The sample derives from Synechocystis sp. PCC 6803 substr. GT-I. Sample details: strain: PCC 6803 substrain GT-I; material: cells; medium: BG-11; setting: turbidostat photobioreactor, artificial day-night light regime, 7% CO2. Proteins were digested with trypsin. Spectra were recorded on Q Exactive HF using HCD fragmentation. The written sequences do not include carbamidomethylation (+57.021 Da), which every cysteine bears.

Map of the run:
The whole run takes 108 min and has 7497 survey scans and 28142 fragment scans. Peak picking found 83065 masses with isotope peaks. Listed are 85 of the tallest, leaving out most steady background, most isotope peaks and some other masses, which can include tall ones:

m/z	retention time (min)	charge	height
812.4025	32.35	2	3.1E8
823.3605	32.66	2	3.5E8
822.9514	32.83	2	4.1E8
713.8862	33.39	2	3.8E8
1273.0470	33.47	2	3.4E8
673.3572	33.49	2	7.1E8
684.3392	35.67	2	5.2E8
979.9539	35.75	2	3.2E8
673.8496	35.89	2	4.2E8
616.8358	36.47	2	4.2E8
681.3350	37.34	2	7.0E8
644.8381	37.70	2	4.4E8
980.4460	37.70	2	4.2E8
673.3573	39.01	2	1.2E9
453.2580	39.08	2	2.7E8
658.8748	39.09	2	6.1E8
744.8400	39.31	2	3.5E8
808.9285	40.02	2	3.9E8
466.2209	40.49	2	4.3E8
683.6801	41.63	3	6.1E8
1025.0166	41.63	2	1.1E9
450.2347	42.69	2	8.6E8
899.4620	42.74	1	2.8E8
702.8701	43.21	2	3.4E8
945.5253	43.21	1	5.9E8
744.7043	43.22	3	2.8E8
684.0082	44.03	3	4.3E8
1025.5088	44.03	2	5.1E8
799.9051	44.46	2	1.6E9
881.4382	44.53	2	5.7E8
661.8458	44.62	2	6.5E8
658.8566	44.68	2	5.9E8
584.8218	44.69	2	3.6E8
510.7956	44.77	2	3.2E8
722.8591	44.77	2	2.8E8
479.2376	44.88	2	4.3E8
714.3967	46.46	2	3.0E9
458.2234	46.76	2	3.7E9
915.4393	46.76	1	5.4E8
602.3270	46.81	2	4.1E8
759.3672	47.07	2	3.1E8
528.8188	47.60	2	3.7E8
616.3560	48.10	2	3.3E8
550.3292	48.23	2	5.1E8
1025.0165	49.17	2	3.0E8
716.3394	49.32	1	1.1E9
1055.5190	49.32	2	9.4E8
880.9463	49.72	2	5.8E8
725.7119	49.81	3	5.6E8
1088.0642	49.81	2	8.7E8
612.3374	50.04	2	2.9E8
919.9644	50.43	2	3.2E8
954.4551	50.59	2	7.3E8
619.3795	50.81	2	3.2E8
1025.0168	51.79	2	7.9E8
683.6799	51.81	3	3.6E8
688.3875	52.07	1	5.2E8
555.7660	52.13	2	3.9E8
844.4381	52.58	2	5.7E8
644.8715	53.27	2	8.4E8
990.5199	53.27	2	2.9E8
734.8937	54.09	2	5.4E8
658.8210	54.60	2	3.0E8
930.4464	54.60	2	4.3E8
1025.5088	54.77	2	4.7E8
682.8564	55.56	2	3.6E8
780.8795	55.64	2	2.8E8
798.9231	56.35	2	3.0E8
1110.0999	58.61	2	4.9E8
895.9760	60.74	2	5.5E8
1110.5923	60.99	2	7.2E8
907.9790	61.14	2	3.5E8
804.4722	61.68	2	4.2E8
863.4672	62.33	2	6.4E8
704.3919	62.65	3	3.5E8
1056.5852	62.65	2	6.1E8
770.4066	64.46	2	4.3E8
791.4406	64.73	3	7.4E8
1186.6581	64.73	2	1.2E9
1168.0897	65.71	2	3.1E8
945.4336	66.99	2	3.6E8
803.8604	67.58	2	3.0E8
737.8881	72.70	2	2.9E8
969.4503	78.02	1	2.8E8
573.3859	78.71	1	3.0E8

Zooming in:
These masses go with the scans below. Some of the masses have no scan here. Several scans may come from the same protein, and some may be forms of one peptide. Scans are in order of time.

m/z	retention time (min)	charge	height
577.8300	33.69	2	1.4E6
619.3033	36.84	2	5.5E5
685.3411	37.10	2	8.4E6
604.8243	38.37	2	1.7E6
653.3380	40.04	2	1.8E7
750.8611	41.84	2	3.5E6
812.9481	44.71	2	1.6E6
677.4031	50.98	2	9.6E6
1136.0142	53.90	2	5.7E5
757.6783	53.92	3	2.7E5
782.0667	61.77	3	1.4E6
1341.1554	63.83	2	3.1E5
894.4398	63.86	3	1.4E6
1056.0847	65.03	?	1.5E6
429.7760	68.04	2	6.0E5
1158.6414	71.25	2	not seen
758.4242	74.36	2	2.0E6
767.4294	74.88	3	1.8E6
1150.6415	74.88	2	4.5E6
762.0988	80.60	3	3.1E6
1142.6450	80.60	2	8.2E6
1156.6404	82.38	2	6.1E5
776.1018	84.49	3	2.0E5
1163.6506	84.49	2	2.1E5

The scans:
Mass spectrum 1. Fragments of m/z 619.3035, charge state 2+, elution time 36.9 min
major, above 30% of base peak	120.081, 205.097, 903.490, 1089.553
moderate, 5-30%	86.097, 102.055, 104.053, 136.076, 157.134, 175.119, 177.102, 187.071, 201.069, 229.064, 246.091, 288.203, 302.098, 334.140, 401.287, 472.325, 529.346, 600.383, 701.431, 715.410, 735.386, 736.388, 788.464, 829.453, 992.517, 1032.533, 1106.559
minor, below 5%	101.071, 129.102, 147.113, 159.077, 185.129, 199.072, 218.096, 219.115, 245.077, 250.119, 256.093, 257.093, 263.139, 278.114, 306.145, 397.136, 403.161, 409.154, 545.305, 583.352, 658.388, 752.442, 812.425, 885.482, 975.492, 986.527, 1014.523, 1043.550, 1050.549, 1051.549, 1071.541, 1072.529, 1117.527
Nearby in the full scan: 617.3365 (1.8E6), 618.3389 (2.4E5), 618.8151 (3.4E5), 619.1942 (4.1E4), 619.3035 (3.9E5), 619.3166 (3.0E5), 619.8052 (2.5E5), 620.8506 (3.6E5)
What it could be:
#1 MNYNDAQLLR, 99%
Source protein: DNA polymerase I (polA, Q55971)
Peak identities: [(86.10, "imm L/I"), (101.07, "imm Q"), (104.05, "imm M"), (136.08, "imm Y"), (159.08, "int. DA-CO"), (175.12, "y1"), (187.07, "int. DA"), (218.10, "a2"), (229.06, "b2-NH3"), (246.09, "b2"), (250.12, "int. NY-CO"), (278.11, "int. NY"), (288.20, "y2"), (401.29, "y3"), (409.15, "b3"), (529.35, "y4"), (583.35, "y5-NH3"), (600.38, "y5"), (715.41, "y6"), (812.43, "y7-NH3"), (829.45, "y7"), (975.49, "y8-NH3"), (992.52, "y8"), (1106.56, "y9")]

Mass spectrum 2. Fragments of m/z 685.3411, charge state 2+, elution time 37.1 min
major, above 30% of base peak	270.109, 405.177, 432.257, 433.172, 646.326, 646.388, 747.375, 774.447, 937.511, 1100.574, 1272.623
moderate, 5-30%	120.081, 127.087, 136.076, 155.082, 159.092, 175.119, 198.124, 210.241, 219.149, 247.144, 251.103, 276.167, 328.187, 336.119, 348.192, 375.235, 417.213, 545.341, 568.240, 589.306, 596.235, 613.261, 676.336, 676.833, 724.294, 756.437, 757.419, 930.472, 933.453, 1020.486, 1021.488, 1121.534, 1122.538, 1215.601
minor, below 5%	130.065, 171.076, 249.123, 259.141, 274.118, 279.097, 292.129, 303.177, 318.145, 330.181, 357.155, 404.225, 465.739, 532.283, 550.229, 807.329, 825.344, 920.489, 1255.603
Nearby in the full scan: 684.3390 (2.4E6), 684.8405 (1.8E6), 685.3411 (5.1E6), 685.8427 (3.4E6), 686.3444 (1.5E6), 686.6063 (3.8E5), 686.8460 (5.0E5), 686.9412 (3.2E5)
What it could be:
#1 PGDYYQTLGVTR, 99%
Source protein: Chaperone protein DnaJ 1 (dnaJ1, Q55505)
Peak identities: [(127.09, "a2"), (136.08, "imm Y"), (155.08, "b2"), (175.12, "y1"), (251.10, "int. DY-CO"), (259.14, "y2-NH3"), (270.11, "b3"), (276.17, "y2"), (279.10, "int. DY"), (292.13, "int. YQ"), (336.12, "int. GDY"), (375.24, "y3"), (405.18, "a4"), (432.26, "y4"), (433.17, "b4"), (545.34, "y5"), (568.24, "a5"), (596.24, "b5"), (646.39, "y6"), (676.34, "prec-H2O++"), (676.83, "prec-NH3++"), (724.29, "b6"), (756.44, "y7-H2O"), (757.42, "y7-NH3"), (774.45, "y7"), (807.33, "b7-H2O"), (825.34, "b7"), (920.49, "y8-NH3"), (937.51, "y8"), (1100.57, "y9"), (1215.60, "y10"), (1255.60, "y11-NH3"), (1272.62, "y11")]
Likely also present: VFTSWTGGGAAASR, 2+, precursor 684.34. Ions: b2 247.14, b3 348.19, y4 404.23, y6 532.28, y7 589.31, y8 646.33, y9 747.38, y10 933.45, y11 1020.49, y12 1121.53

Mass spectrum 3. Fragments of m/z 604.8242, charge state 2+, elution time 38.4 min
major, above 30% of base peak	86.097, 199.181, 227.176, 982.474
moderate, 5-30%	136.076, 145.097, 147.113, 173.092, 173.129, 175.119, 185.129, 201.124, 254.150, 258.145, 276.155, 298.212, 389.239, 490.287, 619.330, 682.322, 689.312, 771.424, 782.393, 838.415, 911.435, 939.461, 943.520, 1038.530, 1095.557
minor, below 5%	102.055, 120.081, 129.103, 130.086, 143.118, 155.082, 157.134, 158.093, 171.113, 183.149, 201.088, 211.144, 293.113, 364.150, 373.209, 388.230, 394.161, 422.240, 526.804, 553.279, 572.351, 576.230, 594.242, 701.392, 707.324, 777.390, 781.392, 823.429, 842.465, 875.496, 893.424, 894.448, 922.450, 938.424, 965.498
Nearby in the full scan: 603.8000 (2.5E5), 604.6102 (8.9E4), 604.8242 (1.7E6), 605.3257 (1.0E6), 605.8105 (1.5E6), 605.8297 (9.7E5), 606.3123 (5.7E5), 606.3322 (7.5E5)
What it could be:
#1 LLAEYETLEK, 99%
Source protein: DNA polymerase I (polA, Q55971)
Peak identities: [(86.10, "imm L/I"), (102.06, "imm E"), (129.10, "y1-H2O"), (130.09, "y1-NH3"), (136.08, "imm Y"), (147.11, "y1"), (157.13, "int. LA-CO"), (185.13, "int. LA"), (199.18, "a2"), (201.09, "int. AE"), (227.18, "b2"), (258.15, "y2-H2O"), (276.16, "y2"), (293.11, "int. EY"), (298.21, "b3"), (364.15, "int. AEY"), (389.24, "y3"), (394.16, "int. YET"), (490.29, "y4"), (619.33, "y5"), (782.39, "y6"), (893.42, "y7-H2O"), (911.44, "y7"), (982.47, "y8"), (1095.56, "y9")]
Likely also present: ATVTGVEMFQK, 2+, precursor 605.81. Ions: b2 173.09, b4 373.21, y3 422.24, y4 553.28, y5 682.32, y6 781.39, y7 838.42, y8 939.46, y9 1038.53

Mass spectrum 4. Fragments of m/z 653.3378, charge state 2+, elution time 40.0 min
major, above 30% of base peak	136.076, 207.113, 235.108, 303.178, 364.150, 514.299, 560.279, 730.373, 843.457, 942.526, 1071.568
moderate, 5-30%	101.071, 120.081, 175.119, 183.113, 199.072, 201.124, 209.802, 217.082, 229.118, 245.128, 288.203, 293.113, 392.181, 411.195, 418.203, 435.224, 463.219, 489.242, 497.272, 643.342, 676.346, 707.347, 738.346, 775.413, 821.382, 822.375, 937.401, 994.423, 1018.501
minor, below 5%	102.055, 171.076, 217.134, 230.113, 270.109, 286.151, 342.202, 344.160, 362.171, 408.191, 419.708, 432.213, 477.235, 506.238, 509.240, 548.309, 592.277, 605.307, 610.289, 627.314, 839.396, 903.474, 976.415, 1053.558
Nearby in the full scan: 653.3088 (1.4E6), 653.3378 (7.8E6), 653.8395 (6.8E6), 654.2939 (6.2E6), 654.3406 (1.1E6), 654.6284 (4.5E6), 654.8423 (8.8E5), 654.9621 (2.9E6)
What it could be:
#1 AYEVLSEPEIR, 99%
Source protein: Chaperone protein DnaJ 1 (dnaJ1, Q55505)
Peak identities: [(102.06, "imm E"), (136.08, "imm Y"), (175.12, "y1"), (183.11, "int. LS-H2O"), (199.07, "int. SE-H2O"), (201.12, "int. LS"), (207.11, "a2"), (217.08, "int. SE"), (229.12, "int. EV"), (235.11, "b2"), (288.20, "y2"), (293.11, "int. YE"), (342.20, "int. EVL"), (364.15, "b3"), (392.18, "int. YEV"), (435.22, "a4"), (463.22, "b4"), (497.27, "y4-NH3"), (514.30, "y4"), (643.34, "y5"), (730.37, "y6"), (843.46, "y7"), (942.53, "y8"), (1053.56, "y9-H2O"), (1071.57, "y9")]

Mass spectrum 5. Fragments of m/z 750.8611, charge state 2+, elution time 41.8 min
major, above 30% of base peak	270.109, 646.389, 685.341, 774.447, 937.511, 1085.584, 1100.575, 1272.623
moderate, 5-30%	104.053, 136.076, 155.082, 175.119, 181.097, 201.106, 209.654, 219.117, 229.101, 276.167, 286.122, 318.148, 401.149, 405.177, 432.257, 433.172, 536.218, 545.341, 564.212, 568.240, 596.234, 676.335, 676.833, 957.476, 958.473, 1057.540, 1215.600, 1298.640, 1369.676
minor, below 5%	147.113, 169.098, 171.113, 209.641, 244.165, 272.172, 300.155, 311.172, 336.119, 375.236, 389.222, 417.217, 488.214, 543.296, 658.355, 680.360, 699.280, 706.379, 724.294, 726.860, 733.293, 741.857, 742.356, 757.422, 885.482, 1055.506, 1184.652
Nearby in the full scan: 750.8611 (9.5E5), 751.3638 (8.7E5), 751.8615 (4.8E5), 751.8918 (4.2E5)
Compared with scan 2, the neutral mass is about 131.04 Da heavier. Shared peaks include scan 2's y4, y5, y6, y7, y8, y9, y10 and y11. Moved by the same mass: scan 2's b2 to 286.12 (b3 here), b3 to 401.15 (b4 here), b4 to 564.21 (b5 here).
What it could be:
#1 MPGDYYQTLGVTR, 99%
Source protein: Chaperone protein DnaJ 1 (dnaJ1, Q55505)
Peak identities: [(104.05, "imm M"), (136.08, "imm Y"), (155.08, "int. PG"), (175.12, "y1"), (201.11, "a2"), (229.10, "b2"), (270.11, "int. PGD"), (276.17, "y2"), (286.12, "b3"), (336.12, "int. GDY"), (375.24, "y3"), (401.15, "b4"), (432.26, "y4"), (433.17, "int. PGDY"), (536.22, "a5"), (545.34, "y5"), (564.21, "b5"), (596.23, "int. PGDYY"), (646.39, "y6"), (676.34, "y12-H2O++"), (676.83, "y12-NH3++"), (685.34, "y12++"), (724.29, "int. PGDYYQ"), (741.86, "prec-H2O++"), (742.36, "prec-H2O++ iso1"), (757.42, "y7-NH3"), (774.45, "y7"), (937.51, "y8"), (1100.58, "y9"), (1215.60, "y10"), (1272.62, "y11"), (1369.68, "y12")]
Likely also present: VAM[Oxidation]VPNTIVEDAVK, 2+, precursor 751.40. Ions: y1 147.11, b2 171.11, b3 318.15, b4 417.22, y10 1085.58, y11 1184.65

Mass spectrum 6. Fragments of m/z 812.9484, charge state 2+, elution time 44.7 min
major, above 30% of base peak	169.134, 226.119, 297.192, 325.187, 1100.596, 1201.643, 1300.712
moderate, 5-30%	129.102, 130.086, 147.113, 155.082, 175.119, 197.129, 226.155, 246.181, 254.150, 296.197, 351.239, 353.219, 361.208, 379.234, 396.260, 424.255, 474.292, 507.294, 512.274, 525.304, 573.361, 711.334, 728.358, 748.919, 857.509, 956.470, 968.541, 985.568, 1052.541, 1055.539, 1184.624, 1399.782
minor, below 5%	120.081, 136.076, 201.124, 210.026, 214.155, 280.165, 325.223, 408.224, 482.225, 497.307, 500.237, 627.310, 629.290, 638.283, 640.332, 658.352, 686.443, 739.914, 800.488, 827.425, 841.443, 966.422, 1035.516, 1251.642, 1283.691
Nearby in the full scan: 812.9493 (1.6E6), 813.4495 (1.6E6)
What it could be:
#1 AGPVVTDQGNLVIDVK, 99%
Source protein: Ribose-5-phosphate isomerase A (rpiA, Q55766)
Peak identities: [(129.10, "y1-H2O"), (130.09, "y1-NH3"), (147.11, "y1"), (155.08, "int. GP"), (169.13, "int. PV-CO"), (197.13, "int. PV"), (201.12, "int. VT"), (226.12, "b3"), (246.18, "y2"), (254.15, "int. GPV"), (296.20, "int. PVV"), (297.19, "a4"), (325.19, "b4"), (353.22, "int. GPVV"), (361.21, "y3"), (396.26, "a5"), (424.26, "b5"), (474.29, "y4"), (497.31, "a6"), (507.29, "b6-H2O"), (512.27, "int. PVVTD"), (525.30, "b6"), (573.36, "y5"), (640.33, "b7"), (686.44, "y6"), (739.91, "y14-H2O++"), (748.92, "y14++"), (800.49, "y7"), (857.51, "y8"), (968.54, "y9-NH3"), (985.57, "y9"), (1035.52, "b11-NH3"), (1052.54, "b11"), (1100.60, "y10"), (1184.62, "y11-NH3"), (1201.64, "y11"), (1283.69, "y12-NH3"), (1300.71, "y12"), (1399.78, "y13")]

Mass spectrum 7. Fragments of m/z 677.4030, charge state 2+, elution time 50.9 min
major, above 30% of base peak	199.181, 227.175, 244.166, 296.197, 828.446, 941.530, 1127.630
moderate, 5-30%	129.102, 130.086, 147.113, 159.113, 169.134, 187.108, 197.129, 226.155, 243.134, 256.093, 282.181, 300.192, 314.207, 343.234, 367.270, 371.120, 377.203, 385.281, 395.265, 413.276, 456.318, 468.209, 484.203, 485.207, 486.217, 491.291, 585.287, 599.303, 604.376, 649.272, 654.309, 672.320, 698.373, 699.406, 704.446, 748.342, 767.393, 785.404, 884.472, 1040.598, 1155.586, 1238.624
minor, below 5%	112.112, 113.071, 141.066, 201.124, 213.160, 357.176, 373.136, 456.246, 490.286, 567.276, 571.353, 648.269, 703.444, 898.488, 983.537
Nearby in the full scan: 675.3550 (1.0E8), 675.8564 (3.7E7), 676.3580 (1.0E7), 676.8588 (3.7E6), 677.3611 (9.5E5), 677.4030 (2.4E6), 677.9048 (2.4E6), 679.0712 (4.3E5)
What it could be:
#1 LLSVIEQDIVPK, 99%
Source protein: Slr1161 protein (slr1161, P74236)
Peak identities: [(129.10, "y1-H2O"), (130.09, "y1-NH3"), (147.11, "y1"), (159.11, "int. SV-CO"), (169.13, "int. VP-CO"), (187.11, "int. SV"), (197.13, "int. VP"), (199.18, "a2"), (201.12, "int. LS"), (213.16, "int. VI"), (226.16, "y2-H2O"), (227.18, "b2"), (243.13, "int. IE"), (244.17, "y2"), (282.18, "int. LSV-H2O"), (296.20, "b3-H2O"), (300.19, "int. LSV"), (314.21, "b3"), (343.23, "y3"), (357.18, "int. QDI"), (373.14, "int. EQD"), (385.28, "a4"), (395.27, "b4-H2O"), (413.28, "b4"), (456.25, "int. QDIV"), (456.32, "y4"), (486.22, "int. IEQD"), (699.41, "y6"), (828.45, "y7"), (898.49, "b8"), (941.53, "y8"), (1040.60, "y9"), (1127.63, "y10")]

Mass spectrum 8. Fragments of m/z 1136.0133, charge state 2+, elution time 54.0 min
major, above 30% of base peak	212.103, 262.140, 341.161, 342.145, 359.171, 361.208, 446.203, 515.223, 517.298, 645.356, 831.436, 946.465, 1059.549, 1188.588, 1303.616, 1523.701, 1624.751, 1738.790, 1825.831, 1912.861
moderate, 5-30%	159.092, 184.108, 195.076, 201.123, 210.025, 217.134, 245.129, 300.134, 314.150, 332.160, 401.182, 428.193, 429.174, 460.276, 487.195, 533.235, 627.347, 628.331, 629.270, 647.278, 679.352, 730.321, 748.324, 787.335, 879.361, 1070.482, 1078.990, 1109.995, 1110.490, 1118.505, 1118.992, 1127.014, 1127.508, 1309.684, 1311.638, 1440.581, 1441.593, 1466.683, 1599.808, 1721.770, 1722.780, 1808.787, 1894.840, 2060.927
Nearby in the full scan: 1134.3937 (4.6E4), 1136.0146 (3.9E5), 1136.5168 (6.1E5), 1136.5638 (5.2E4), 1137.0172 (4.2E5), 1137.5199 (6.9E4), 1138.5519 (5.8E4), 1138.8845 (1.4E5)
What it could be:
#1 NPFSSNTGYDELDWQGVVDK, 99%
Source protein: DNA polymerase I (polA, Q55971)
Peak identities: [(159.09, "imm W"), (184.11, "a2"), (195.08, "b2-NH3"), (212.10, "b2"), (217.13, "int. PF-CO"), (245.13, "int. PF"), (262.14, "y2"), (314.15, "int. PFS-H2O"), (332.16, "int. PFS"), (341.16, "b3-H2O"), (342.15, "b3-NH3"), (359.17, "b3"), (361.21, "y3"), (428.19, "b4-H2O"), (429.17, "b4-NH3"), (446.20, "b4"), (460.28, "y4"), (487.20, "int. DWQG"), (515.22, "b5-H2O"), (517.30, "y5"), (533.24, "b5"), (627.35, "y6-H2O"), (628.33, "y6-NH3"), (629.27, "b6-H2O"), (645.36, "y6"), (647.28, "b6"), (730.32, "b7-H2O"), (748.32, "b7"), (787.34, "b8-H2O"), (831.44, "y7"), (946.47, "y8"), (1059.55, "y9"), (1070.48, "y19-NH3++"), (1078.99, "y19++"), (1127.01, "prec-H2O++"), (1127.51, "prec-NH3++"), (1188.59, "y10"), (1303.62, "y11"), (1440.58, "b13"), (1466.68, "y12"), (1523.70, "y13"), (1624.75, "y14"), (1721.77, "y15-NH3"), (1722.78, "y15-NH3 iso1"), (1738.79, "y15"), (1808.79, "y16-NH3"), (1825.83, "y16"), (1894.84, "y17-H2O"), (1912.86, "y17")]

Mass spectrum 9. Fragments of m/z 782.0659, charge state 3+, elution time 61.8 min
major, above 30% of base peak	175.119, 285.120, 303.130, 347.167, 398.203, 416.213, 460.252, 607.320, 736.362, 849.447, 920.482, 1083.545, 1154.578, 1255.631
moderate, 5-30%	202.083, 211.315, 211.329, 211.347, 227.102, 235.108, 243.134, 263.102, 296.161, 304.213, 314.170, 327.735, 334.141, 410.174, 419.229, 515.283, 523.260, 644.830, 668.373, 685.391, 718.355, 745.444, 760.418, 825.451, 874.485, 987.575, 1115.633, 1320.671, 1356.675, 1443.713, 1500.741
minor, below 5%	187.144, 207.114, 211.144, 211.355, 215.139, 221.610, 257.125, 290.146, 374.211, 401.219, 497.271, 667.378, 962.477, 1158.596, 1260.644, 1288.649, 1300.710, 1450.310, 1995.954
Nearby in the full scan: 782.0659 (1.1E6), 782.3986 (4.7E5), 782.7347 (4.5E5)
What it could be:
#1 SNTIVGLGTGSTTAYALEFIGDR as its M+1 isotope, 99%
Source protein: Ribose-5-phosphate isomerase A (rpiA, Q55766)
Peak identities: [(175.12, "y1"), (187.14, "int. TI-CO"), (202.08, "b2"), (207.11, "int. AY-CO"), (215.14, "int. TI"), (235.11, "int. AY"), (243.13, "int. LE"), (285.12, "b3-H2O"), (290.15, "y2"), (296.16, "int. ALE-H2O"), (303.13, "b3"), (314.17, "int. ALE"), (347.17, "y3"), (398.20, "b4-H2O"), (416.21, "b4"), (419.23, "int. AYAL"), (460.25, "y4"), (497.27, "b5-H2O"), (515.28, "b5"), (607.32, "y5"), (667.38, "b7-H2O"), (685.39, "b7"), (718.36, "y6-H2O"), (736.36, "y6"), (825.45, "b9-H2O"), (849.45, "y7"), (920.48, "y8"), (1083.55, "y9"), (1154.58, "y10"), (1255.63, "y11"), (1260.64, "b14"), (1356.68, "y12"), (1443.71, "y13"), (1500.74, "y14")]

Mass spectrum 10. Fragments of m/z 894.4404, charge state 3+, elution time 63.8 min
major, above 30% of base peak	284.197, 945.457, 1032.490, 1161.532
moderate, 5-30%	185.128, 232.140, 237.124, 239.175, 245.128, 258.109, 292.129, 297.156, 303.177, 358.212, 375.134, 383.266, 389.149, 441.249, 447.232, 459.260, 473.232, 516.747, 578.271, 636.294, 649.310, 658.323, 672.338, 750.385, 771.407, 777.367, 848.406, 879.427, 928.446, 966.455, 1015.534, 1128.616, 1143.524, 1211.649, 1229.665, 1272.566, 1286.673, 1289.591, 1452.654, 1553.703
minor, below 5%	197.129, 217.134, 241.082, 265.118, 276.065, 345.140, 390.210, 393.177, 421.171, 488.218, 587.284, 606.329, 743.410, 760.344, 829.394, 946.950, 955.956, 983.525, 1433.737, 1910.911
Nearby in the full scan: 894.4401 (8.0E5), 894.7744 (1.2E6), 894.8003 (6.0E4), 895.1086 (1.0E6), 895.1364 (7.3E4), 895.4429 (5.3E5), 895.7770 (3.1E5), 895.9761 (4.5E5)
What it could be:
#1 ALVVCDLPFLTYQESPAQAMGSAGR, 99%
Source protein: 3-methyl-2-oxobutanoate hydroxymethyltransferase (panB, P52997)
Peak identities: [(185.13, "b2"), (217.13, "int. PF-CO"), (232.14, "y2"), (237.12, "int. TY-CO"), (245.13, "int. PF"), (258.11, "int. QE"), (265.12, "int. TY"), (276.07, "int. CD"), (284.20, "b3"), (292.13, "int. YQ"), (297.16, "int. PAQ"), (303.18, "y3"), (345.14, "int. QES"), (358.21, "int. LPF"), (375.13, "int. VCD"), (383.27, "b4"), (389.15, "int. CDL"), (390.21, "y4"), (393.18, "int. TYQ"), (421.17, "int. YQE"), (447.23, "y5"), (459.26, "int. PFLT"), (473.23, "y10++"), (488.22, "int. VCDL"), (516.75, "y11++"), (578.27, "y6"), (636.29, "y13-H2O++"), (649.31, "y7"), (658.32, "b6"), (743.41, "a7"), (750.39, "int. PFLTYQ"), (760.34, "y8-NH3"), (771.41, "b7"), (777.37, "y8"), (848.41, "y9"), (945.46, "y10"), (946.95, "y18-H2O++"), (955.96, "y18++"), (1015.53, "b9"), (1032.49, "y11"), (1128.62, "b10"), (1143.52, "y12-H2O"), (1161.53, "y12"), (1211.65, "b11-H2O"), (1229.67, "b11"), (1272.57, "y13-NH3"), (1289.59, "y13"), (1452.65, "y14"), (1553.70, "y15"), (1910.91, "y18")]

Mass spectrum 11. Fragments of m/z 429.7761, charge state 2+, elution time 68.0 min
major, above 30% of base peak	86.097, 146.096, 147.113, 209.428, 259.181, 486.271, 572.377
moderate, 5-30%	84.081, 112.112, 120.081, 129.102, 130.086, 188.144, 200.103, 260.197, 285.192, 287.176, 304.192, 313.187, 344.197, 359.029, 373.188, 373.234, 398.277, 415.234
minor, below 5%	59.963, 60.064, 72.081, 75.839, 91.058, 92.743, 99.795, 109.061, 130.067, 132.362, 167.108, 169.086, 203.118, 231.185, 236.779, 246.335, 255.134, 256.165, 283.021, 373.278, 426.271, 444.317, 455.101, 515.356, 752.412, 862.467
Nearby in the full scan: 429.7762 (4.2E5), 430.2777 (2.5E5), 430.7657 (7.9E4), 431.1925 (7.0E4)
What it could be:
#1 [Delta:H(2)C(2)]-LFGAAILK, 90%
Source protein: Slr1161 protein (slr1161, P74236)
Peak identities: [(84.08, "imm K-NH3"), (86.10, "imm L/I"), (112.11, "a1"), (120.08, "imm F"), (129.10, "y1-H2O"), (130.09, "y1-NH3"), (147.11, "y1"), (200.10, "int. GAA"), (256.17, "int. AAI"), (259.18, "a2"), (260.20, "y2"), (287.18, "b2"), (313.19, "int. GAAI"), (344.20, "b3"), (373.28, "y3"), (415.23, "b4"), (444.32, "y4"), (486.27, "b5"), (515.36, "y5"), (572.38, "y6")]

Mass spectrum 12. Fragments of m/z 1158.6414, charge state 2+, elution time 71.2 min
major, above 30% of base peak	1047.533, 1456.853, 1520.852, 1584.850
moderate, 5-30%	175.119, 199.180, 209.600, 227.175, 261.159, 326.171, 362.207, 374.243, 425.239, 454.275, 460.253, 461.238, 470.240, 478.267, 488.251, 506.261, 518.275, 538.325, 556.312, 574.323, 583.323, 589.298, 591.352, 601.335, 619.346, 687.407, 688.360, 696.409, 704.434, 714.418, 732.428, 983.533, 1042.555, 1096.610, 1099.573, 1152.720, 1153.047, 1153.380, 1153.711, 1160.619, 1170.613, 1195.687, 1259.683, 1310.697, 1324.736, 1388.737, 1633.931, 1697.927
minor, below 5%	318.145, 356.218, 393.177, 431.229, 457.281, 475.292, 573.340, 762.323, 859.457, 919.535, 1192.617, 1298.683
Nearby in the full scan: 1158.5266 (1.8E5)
What it could be:
#1 LGSTFLLPVEVIPM[Oxidation]ALTPVM[Oxidation]R, 99%
Source protein: Ribose-5-phosphate isomerase A (rpiA, Q55766)
Peak identities: [(175.12, "y1"), (326.17, "int. PVE"), (362.21, "int. TFL"), (374.24, "int. FLL"), (393.18, "int. GSTF"), (425.24, "int. PVEV"), (454.28, "y4-CH4SO"), (475.29, "int. TFLL"), (478.27, "a5"), (488.25, "b5-H2O"), (506.26, "b5"), (518.28, "y4"), (538.33, "int. PVEVI"), (591.35, "a6"), (601.34, "b6-H2O"), (619.35, "b6"), (704.43, "a7"), (714.42, "b7-H2O"), (732.43, "b7"), (983.53, "y9-CH4SO"), (1047.53, "y9"), (1160.62, "y10"), (1195.69, "y11-CH4SO"), (1259.68, "y11"), (1324.74, "y12-CH4SO"), (1388.74, "y12"), (1520.85, "y14-CH4SO"), (1633.93, "y15-CH4SO")]

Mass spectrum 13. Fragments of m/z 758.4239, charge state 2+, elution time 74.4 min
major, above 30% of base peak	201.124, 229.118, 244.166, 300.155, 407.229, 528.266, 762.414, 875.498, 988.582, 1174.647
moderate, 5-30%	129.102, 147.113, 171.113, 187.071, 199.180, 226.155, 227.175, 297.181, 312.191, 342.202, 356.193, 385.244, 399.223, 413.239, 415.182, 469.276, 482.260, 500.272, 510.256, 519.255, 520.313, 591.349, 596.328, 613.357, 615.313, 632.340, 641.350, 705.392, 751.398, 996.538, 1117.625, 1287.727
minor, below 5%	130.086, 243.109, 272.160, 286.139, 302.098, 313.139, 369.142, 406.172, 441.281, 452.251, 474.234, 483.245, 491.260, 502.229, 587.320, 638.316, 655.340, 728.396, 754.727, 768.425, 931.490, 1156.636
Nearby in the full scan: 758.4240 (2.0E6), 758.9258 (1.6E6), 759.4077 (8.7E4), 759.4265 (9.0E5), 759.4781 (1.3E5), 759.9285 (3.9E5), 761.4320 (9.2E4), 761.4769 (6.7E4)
What it could be:
#1 DLLGEILGNAIYPK, 99%
Source protein: DNA polymerase I (polA, Q55971)
Peak identities: [(129.10, "y1-H2O"), (130.09, "y1-NH3"), (147.11, "y1"), (171.11, "int. LG"), (187.07, "int. GE"), (199.18, "int. LL-CO"), (201.12, "a2"), (226.16, "y2-H2O"), (227.18, "int. LL"), (229.12, "b2"), (243.11, "int. GNA"), (244.17, "y2"), (300.16, "int. LGE"), (342.20, "b3"), (356.19, "int. LGNA"), (399.22, "b4"), (407.23, "y3"), (413.24, "int. LLGE"), (500.27, "a5"), (510.26, "b5-H2O"), (520.31, "y4"), (528.27, "b5"), (591.35, "y5"), (613.36, "a6"), (641.35, "b6"), (705.39, "y6"), (762.41, "y7"), (875.50, "y8"), (988.58, "y9"), (996.54, "b10"), (1117.63, "y10"), (1156.64, "y11-H2O"), (1174.65, "y11"), (1287.73, "y12")]

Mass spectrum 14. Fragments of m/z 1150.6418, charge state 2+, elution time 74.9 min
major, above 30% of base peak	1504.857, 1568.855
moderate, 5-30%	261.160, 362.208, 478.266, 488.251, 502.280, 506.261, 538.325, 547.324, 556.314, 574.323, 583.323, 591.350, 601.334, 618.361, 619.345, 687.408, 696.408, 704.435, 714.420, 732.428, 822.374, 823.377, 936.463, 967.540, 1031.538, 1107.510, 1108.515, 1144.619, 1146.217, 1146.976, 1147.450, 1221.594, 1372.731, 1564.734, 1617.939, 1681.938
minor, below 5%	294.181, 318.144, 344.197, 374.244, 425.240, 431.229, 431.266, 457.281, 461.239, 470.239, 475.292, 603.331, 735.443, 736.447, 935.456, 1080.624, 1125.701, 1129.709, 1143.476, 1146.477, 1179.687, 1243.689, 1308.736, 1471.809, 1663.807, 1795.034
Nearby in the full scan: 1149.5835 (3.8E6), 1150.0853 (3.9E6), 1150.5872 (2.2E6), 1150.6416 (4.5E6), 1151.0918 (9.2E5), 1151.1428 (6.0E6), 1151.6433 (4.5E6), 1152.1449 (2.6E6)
Relative to scan 12, the neutral mass is about 16.00 Da lighter. Shared peaks include scan 12's b5, b6 and b7. Moved by the same mass: that scan's y4 to 502.28, y9 to 1031.54, y10 to 1144.62, y11 to 1243.69, y12 to 1372.73.
What it could be:
#1 LGSTFLLPVEVIPM[Oxidation]ALTPVMR, 99%
Source protein: Ribose-5-phosphate isomerase A (rpiA, Q55766)
Peak identities: [(261.16, "int. FL"), (344.20, "int. TFL-H2O"), (362.21, "int. TFL"), (374.24, "int. FLL"), (425.24, "int. PVEV"), (475.29, "int. TFLL"), (478.27, "a5"), (488.25, "b5-H2O"), (502.28, "y4"), (506.26, "b5"), (538.33, "int. PVEVI"), (591.35, "a6"), (601.33, "b6-H2O"), (603.33, "y5"), (619.35, "b6"), (704.44, "a7"), (714.42, "b7-H2O"), (732.43, "b7"), (967.54, "y9-CH4SO"), (1031.54, "y9"), (1080.62, "y10-CH4SO"), (1144.62, "y10"), (1179.69, "y11-CH4SO"), (1243.69, "y11"), (1308.74, "y12-CH4SO"), (1372.73, "y12"), (1471.81, "y13"), (1504.86, "y14-CH4SO"), (1568.86, "y14"), (1617.94, "y15-CH4SO"), (1681.94, "y15"), (1795.03, "y16")]

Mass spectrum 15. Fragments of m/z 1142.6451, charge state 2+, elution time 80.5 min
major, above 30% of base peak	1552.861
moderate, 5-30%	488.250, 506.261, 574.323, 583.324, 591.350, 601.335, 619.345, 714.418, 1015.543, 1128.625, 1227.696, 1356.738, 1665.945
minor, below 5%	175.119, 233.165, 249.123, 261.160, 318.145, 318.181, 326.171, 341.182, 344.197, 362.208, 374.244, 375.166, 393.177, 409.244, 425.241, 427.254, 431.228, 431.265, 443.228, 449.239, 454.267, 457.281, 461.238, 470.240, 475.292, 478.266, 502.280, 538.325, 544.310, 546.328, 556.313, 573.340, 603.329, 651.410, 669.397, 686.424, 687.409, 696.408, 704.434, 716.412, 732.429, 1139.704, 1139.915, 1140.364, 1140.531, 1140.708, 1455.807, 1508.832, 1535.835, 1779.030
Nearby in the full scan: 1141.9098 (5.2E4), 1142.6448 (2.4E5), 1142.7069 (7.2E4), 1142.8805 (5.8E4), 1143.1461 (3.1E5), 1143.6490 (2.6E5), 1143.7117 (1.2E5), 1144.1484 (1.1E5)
Compared with scan 14, the neutral mass is about 15.99 Da lighter. Recurring here: scan 14's b5, b6, b7, y4 and y5. Moved by the same mass: scan 14's y9 to 1015.54, y10 to 1128.63, y11 to 1227.70, y12 to 1356.74, y13 to 1455.81.
What it could be:
#1 LGSTFLLPVEVIPMALTPVMR, 99%
Source protein: Ribose-5-phosphate isomerase A (rpiA, Q55766)
Peak identities: [(175.12, "y1"), (233.17, "int. FL-CO"), (249.12, "int. TF"), (261.16, "int. FL"), (326.17, "int. PVE"), (341.18, "b4-H2O"), (344.20, "int. TFL-H2O"), (362.21, "int. TFL"), (374.24, "int. FLL"), (393.18, "int. GSTF"), (425.24, "int. PVEV"), (449.24, "int. STFL"), (475.29, "int. TFLL"), (478.27, "a5"), (488.25, "b5-H2O"), (502.28, "y4"), (506.26, "b5"), (538.33, "int. PVEVI"), (591.35, "a6"), (601.34, "b6-H2O"), (603.33, "y5"), (619.35, "b6"), (704.43, "a7"), (714.42, "b7-H2O"), (716.41, "y6"), (732.43, "b7"), (1015.54, "y9"), (1128.63, "y10"), (1227.70, "y11"), (1356.74, "y12"), (1455.81, "y13"), (1535.84, "y14-NH3"), (1552.86, "y14"), (1665.95, "y15"), (1779.03, "y16")]

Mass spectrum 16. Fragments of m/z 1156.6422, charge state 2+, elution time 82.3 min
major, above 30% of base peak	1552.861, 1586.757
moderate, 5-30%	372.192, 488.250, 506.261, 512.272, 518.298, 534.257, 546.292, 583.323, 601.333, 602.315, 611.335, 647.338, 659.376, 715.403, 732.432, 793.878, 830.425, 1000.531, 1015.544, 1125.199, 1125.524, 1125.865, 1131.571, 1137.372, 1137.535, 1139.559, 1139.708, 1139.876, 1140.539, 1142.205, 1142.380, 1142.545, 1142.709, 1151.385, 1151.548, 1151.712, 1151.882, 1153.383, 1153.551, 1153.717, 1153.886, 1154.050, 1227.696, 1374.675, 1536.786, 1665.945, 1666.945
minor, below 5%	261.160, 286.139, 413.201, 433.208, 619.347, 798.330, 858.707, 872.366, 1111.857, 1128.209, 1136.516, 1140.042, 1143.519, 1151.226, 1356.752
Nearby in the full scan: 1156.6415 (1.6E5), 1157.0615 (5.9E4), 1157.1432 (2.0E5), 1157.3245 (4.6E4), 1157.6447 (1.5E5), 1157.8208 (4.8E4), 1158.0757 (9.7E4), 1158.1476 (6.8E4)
What it could be:
#1 [Formyl]-LGSTFLLPVEVIPMALTPVMR, 25%
#2 LGS[Formyl]TFLLPVEVIPMALTPVMR, 10%
#3 something unlisted, 65%
Too few site-determining ions to place the modification firmly.
Source protein: Ribose-5-phosphate isomerase A (rpiA, Q55766), if the peptide is right
Peak identities under the best match: [(286.14, "b3"), (506.26, "a5"), (534.26, "b5"), (619.35, "a6"), (647.34, "b6"), (1015.54, "y9"), (1227.70, "y11"), (1552.86, "y14"), (1665.95, "y15"), (1666.95, "y15 iso1")]

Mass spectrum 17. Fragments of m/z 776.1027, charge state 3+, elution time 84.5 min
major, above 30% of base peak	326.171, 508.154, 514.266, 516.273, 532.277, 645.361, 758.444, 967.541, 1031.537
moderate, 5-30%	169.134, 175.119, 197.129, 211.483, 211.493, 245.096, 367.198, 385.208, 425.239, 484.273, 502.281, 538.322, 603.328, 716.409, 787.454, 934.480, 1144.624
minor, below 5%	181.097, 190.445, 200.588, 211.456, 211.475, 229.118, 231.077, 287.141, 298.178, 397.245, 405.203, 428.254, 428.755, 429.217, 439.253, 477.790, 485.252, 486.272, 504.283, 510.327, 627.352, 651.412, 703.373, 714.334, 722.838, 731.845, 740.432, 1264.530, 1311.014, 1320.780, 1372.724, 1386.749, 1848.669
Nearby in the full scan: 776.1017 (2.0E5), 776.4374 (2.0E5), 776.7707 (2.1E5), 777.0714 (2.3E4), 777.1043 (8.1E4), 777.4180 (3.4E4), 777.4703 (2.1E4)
Relative to scan 14, the neutral mass is about 26.02 Da heavier. Shared peaks include scan 14's y4, y5, y9, y10 and y12. Moved by the same mass: that scan's b5 to 532.28, b6 to 645.36, b7 to 758.44.
What it could be:
#1 [Delta:H(2)C(2)]-LGSTFLLPVEVIPM[Oxidation]ALTPVMR, 90%
Source protein: Ribose-5-phosphate isomerase A (rpiA, Q55766)
Peak identities: [(169.13, "a2"), (175.12, "y1"), (197.13, "b2"), (229.12, "int. VE"), (245.10, "int. PM[Oxidation]"), (298.18, "int. TPV"), (326.17, "int. PVE"), (367.20, "b4-H2O"), (385.21, "b4"), (425.24, "int. PVEV"), (429.22, "int. IPM[Oxidation]A"), (439.25, "int. LPVE"), (484.27, "y4-H2O"), (485.25, "y4-NH3"), (502.28, "y4"), (504.28, "a5"), (514.27, "b5-H2O"), (516.27, "y9++"), (532.28, "b5"), (538.32, "int. PVEVI"), (603.33, "y5"), (627.35, "b6-H2O"), (645.36, "b6"), (716.41, "y6"), (740.43, "b7-H2O"), (758.44, "b7"), (787.45, "y7"), (934.48, "y8"), (967.54, "y9-CH4SO"), (1031.54, "y9"), (1144.62, "y10"), (1372.72, "y12")]

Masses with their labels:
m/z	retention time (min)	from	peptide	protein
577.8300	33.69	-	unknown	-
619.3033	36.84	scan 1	MNYNDAQLLR	polA
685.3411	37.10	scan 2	PGDYYQTLGVTR	dnaJ1
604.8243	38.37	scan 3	LLAEYETLEK	polA
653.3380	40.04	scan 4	AYEVLSEPEIR	dnaJ1
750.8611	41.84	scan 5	MPGDYYQTLGVTR	dnaJ1
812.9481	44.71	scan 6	AGPVVTDQGNLVIDVK	rpiA
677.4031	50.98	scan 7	LLSVIEQDIVPK	Slr1161 protein (P74236)
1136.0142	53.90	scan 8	NPFSSNTGYDELDWQGVVDK	polA
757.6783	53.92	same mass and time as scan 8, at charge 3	NPFSSNTGYDELDWQGVVDK	polA
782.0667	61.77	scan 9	SNTIVGLGTGSTTAYALEFIGDR as its M+1 isotope	rpiA
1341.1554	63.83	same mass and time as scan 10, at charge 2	ALVVCDLPFLTYQESPAQAMGSAGR	panB
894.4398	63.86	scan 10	ALVVCDLPFLTYQESPAQAMGSAGR	panB
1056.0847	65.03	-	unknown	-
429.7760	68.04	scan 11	[Delta:H(2)C(2)]-LFGAAILK	Slr1161 protein (P74236)
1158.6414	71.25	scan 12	LGSTFLLPVEVIPM[Oxidation]ALTPVM[Oxidation]R	rpiA
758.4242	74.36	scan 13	DLLGEILGNAIYPK	polA
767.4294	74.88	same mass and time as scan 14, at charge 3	LGSTFLLPVEVIPM[Oxidation]ALTPVMR	rpiA
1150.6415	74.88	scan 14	LGSTFLLPVEVIPM[Oxidation]ALTPVMR	rpiA
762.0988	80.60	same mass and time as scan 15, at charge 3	LGSTFLLPVEVIPMALTPVMR	rpiA
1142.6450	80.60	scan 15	LGSTFLLPVEVIPMALTPVMR	rpiA
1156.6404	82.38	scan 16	[Formyl]-LGSTFLLPVEVIPMALTPVMR (only a guess)	rpiA, if the peptide is right
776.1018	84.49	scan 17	[Delta:H(2)C(2)]-LGSTFLLPVEVIPM[Oxidation]ALTPVMR	rpiA
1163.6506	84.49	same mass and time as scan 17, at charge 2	[Delta:H(2)C(2)]-LGSTFLLPVEVIPM[Oxidation]ALTPVMR	rpiA

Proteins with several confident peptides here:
- Scans 1, 3, 8 and 13: 4 peptides of DNA polymerase I (polA, Q55971). These scans cover residues 165-184, 220-229, 448-461 and 892-901 of its 986 residues.
- Scans 2, 4 and 5: 3 peptides of Chaperone protein DnaJ 1 (dnaJ1, Q55505). These scans cover residues 1-13 and 51-61 of its 377 residues.
- Scans 6, 9, 12, 14, 15 and 17: 3 peptides of Ribose-5-phosphate isomerase A (rpiA, Q55766). These scans cover residues 24-46, 134-154 and 172-187 of its 235 residues. Scan 16 may belong here too.
- Scans 7 and 11: 2 peptides of Slr1161 protein (slr1161, P74236). These scans cover residues 12-23 and 34-41 of its 199 residues.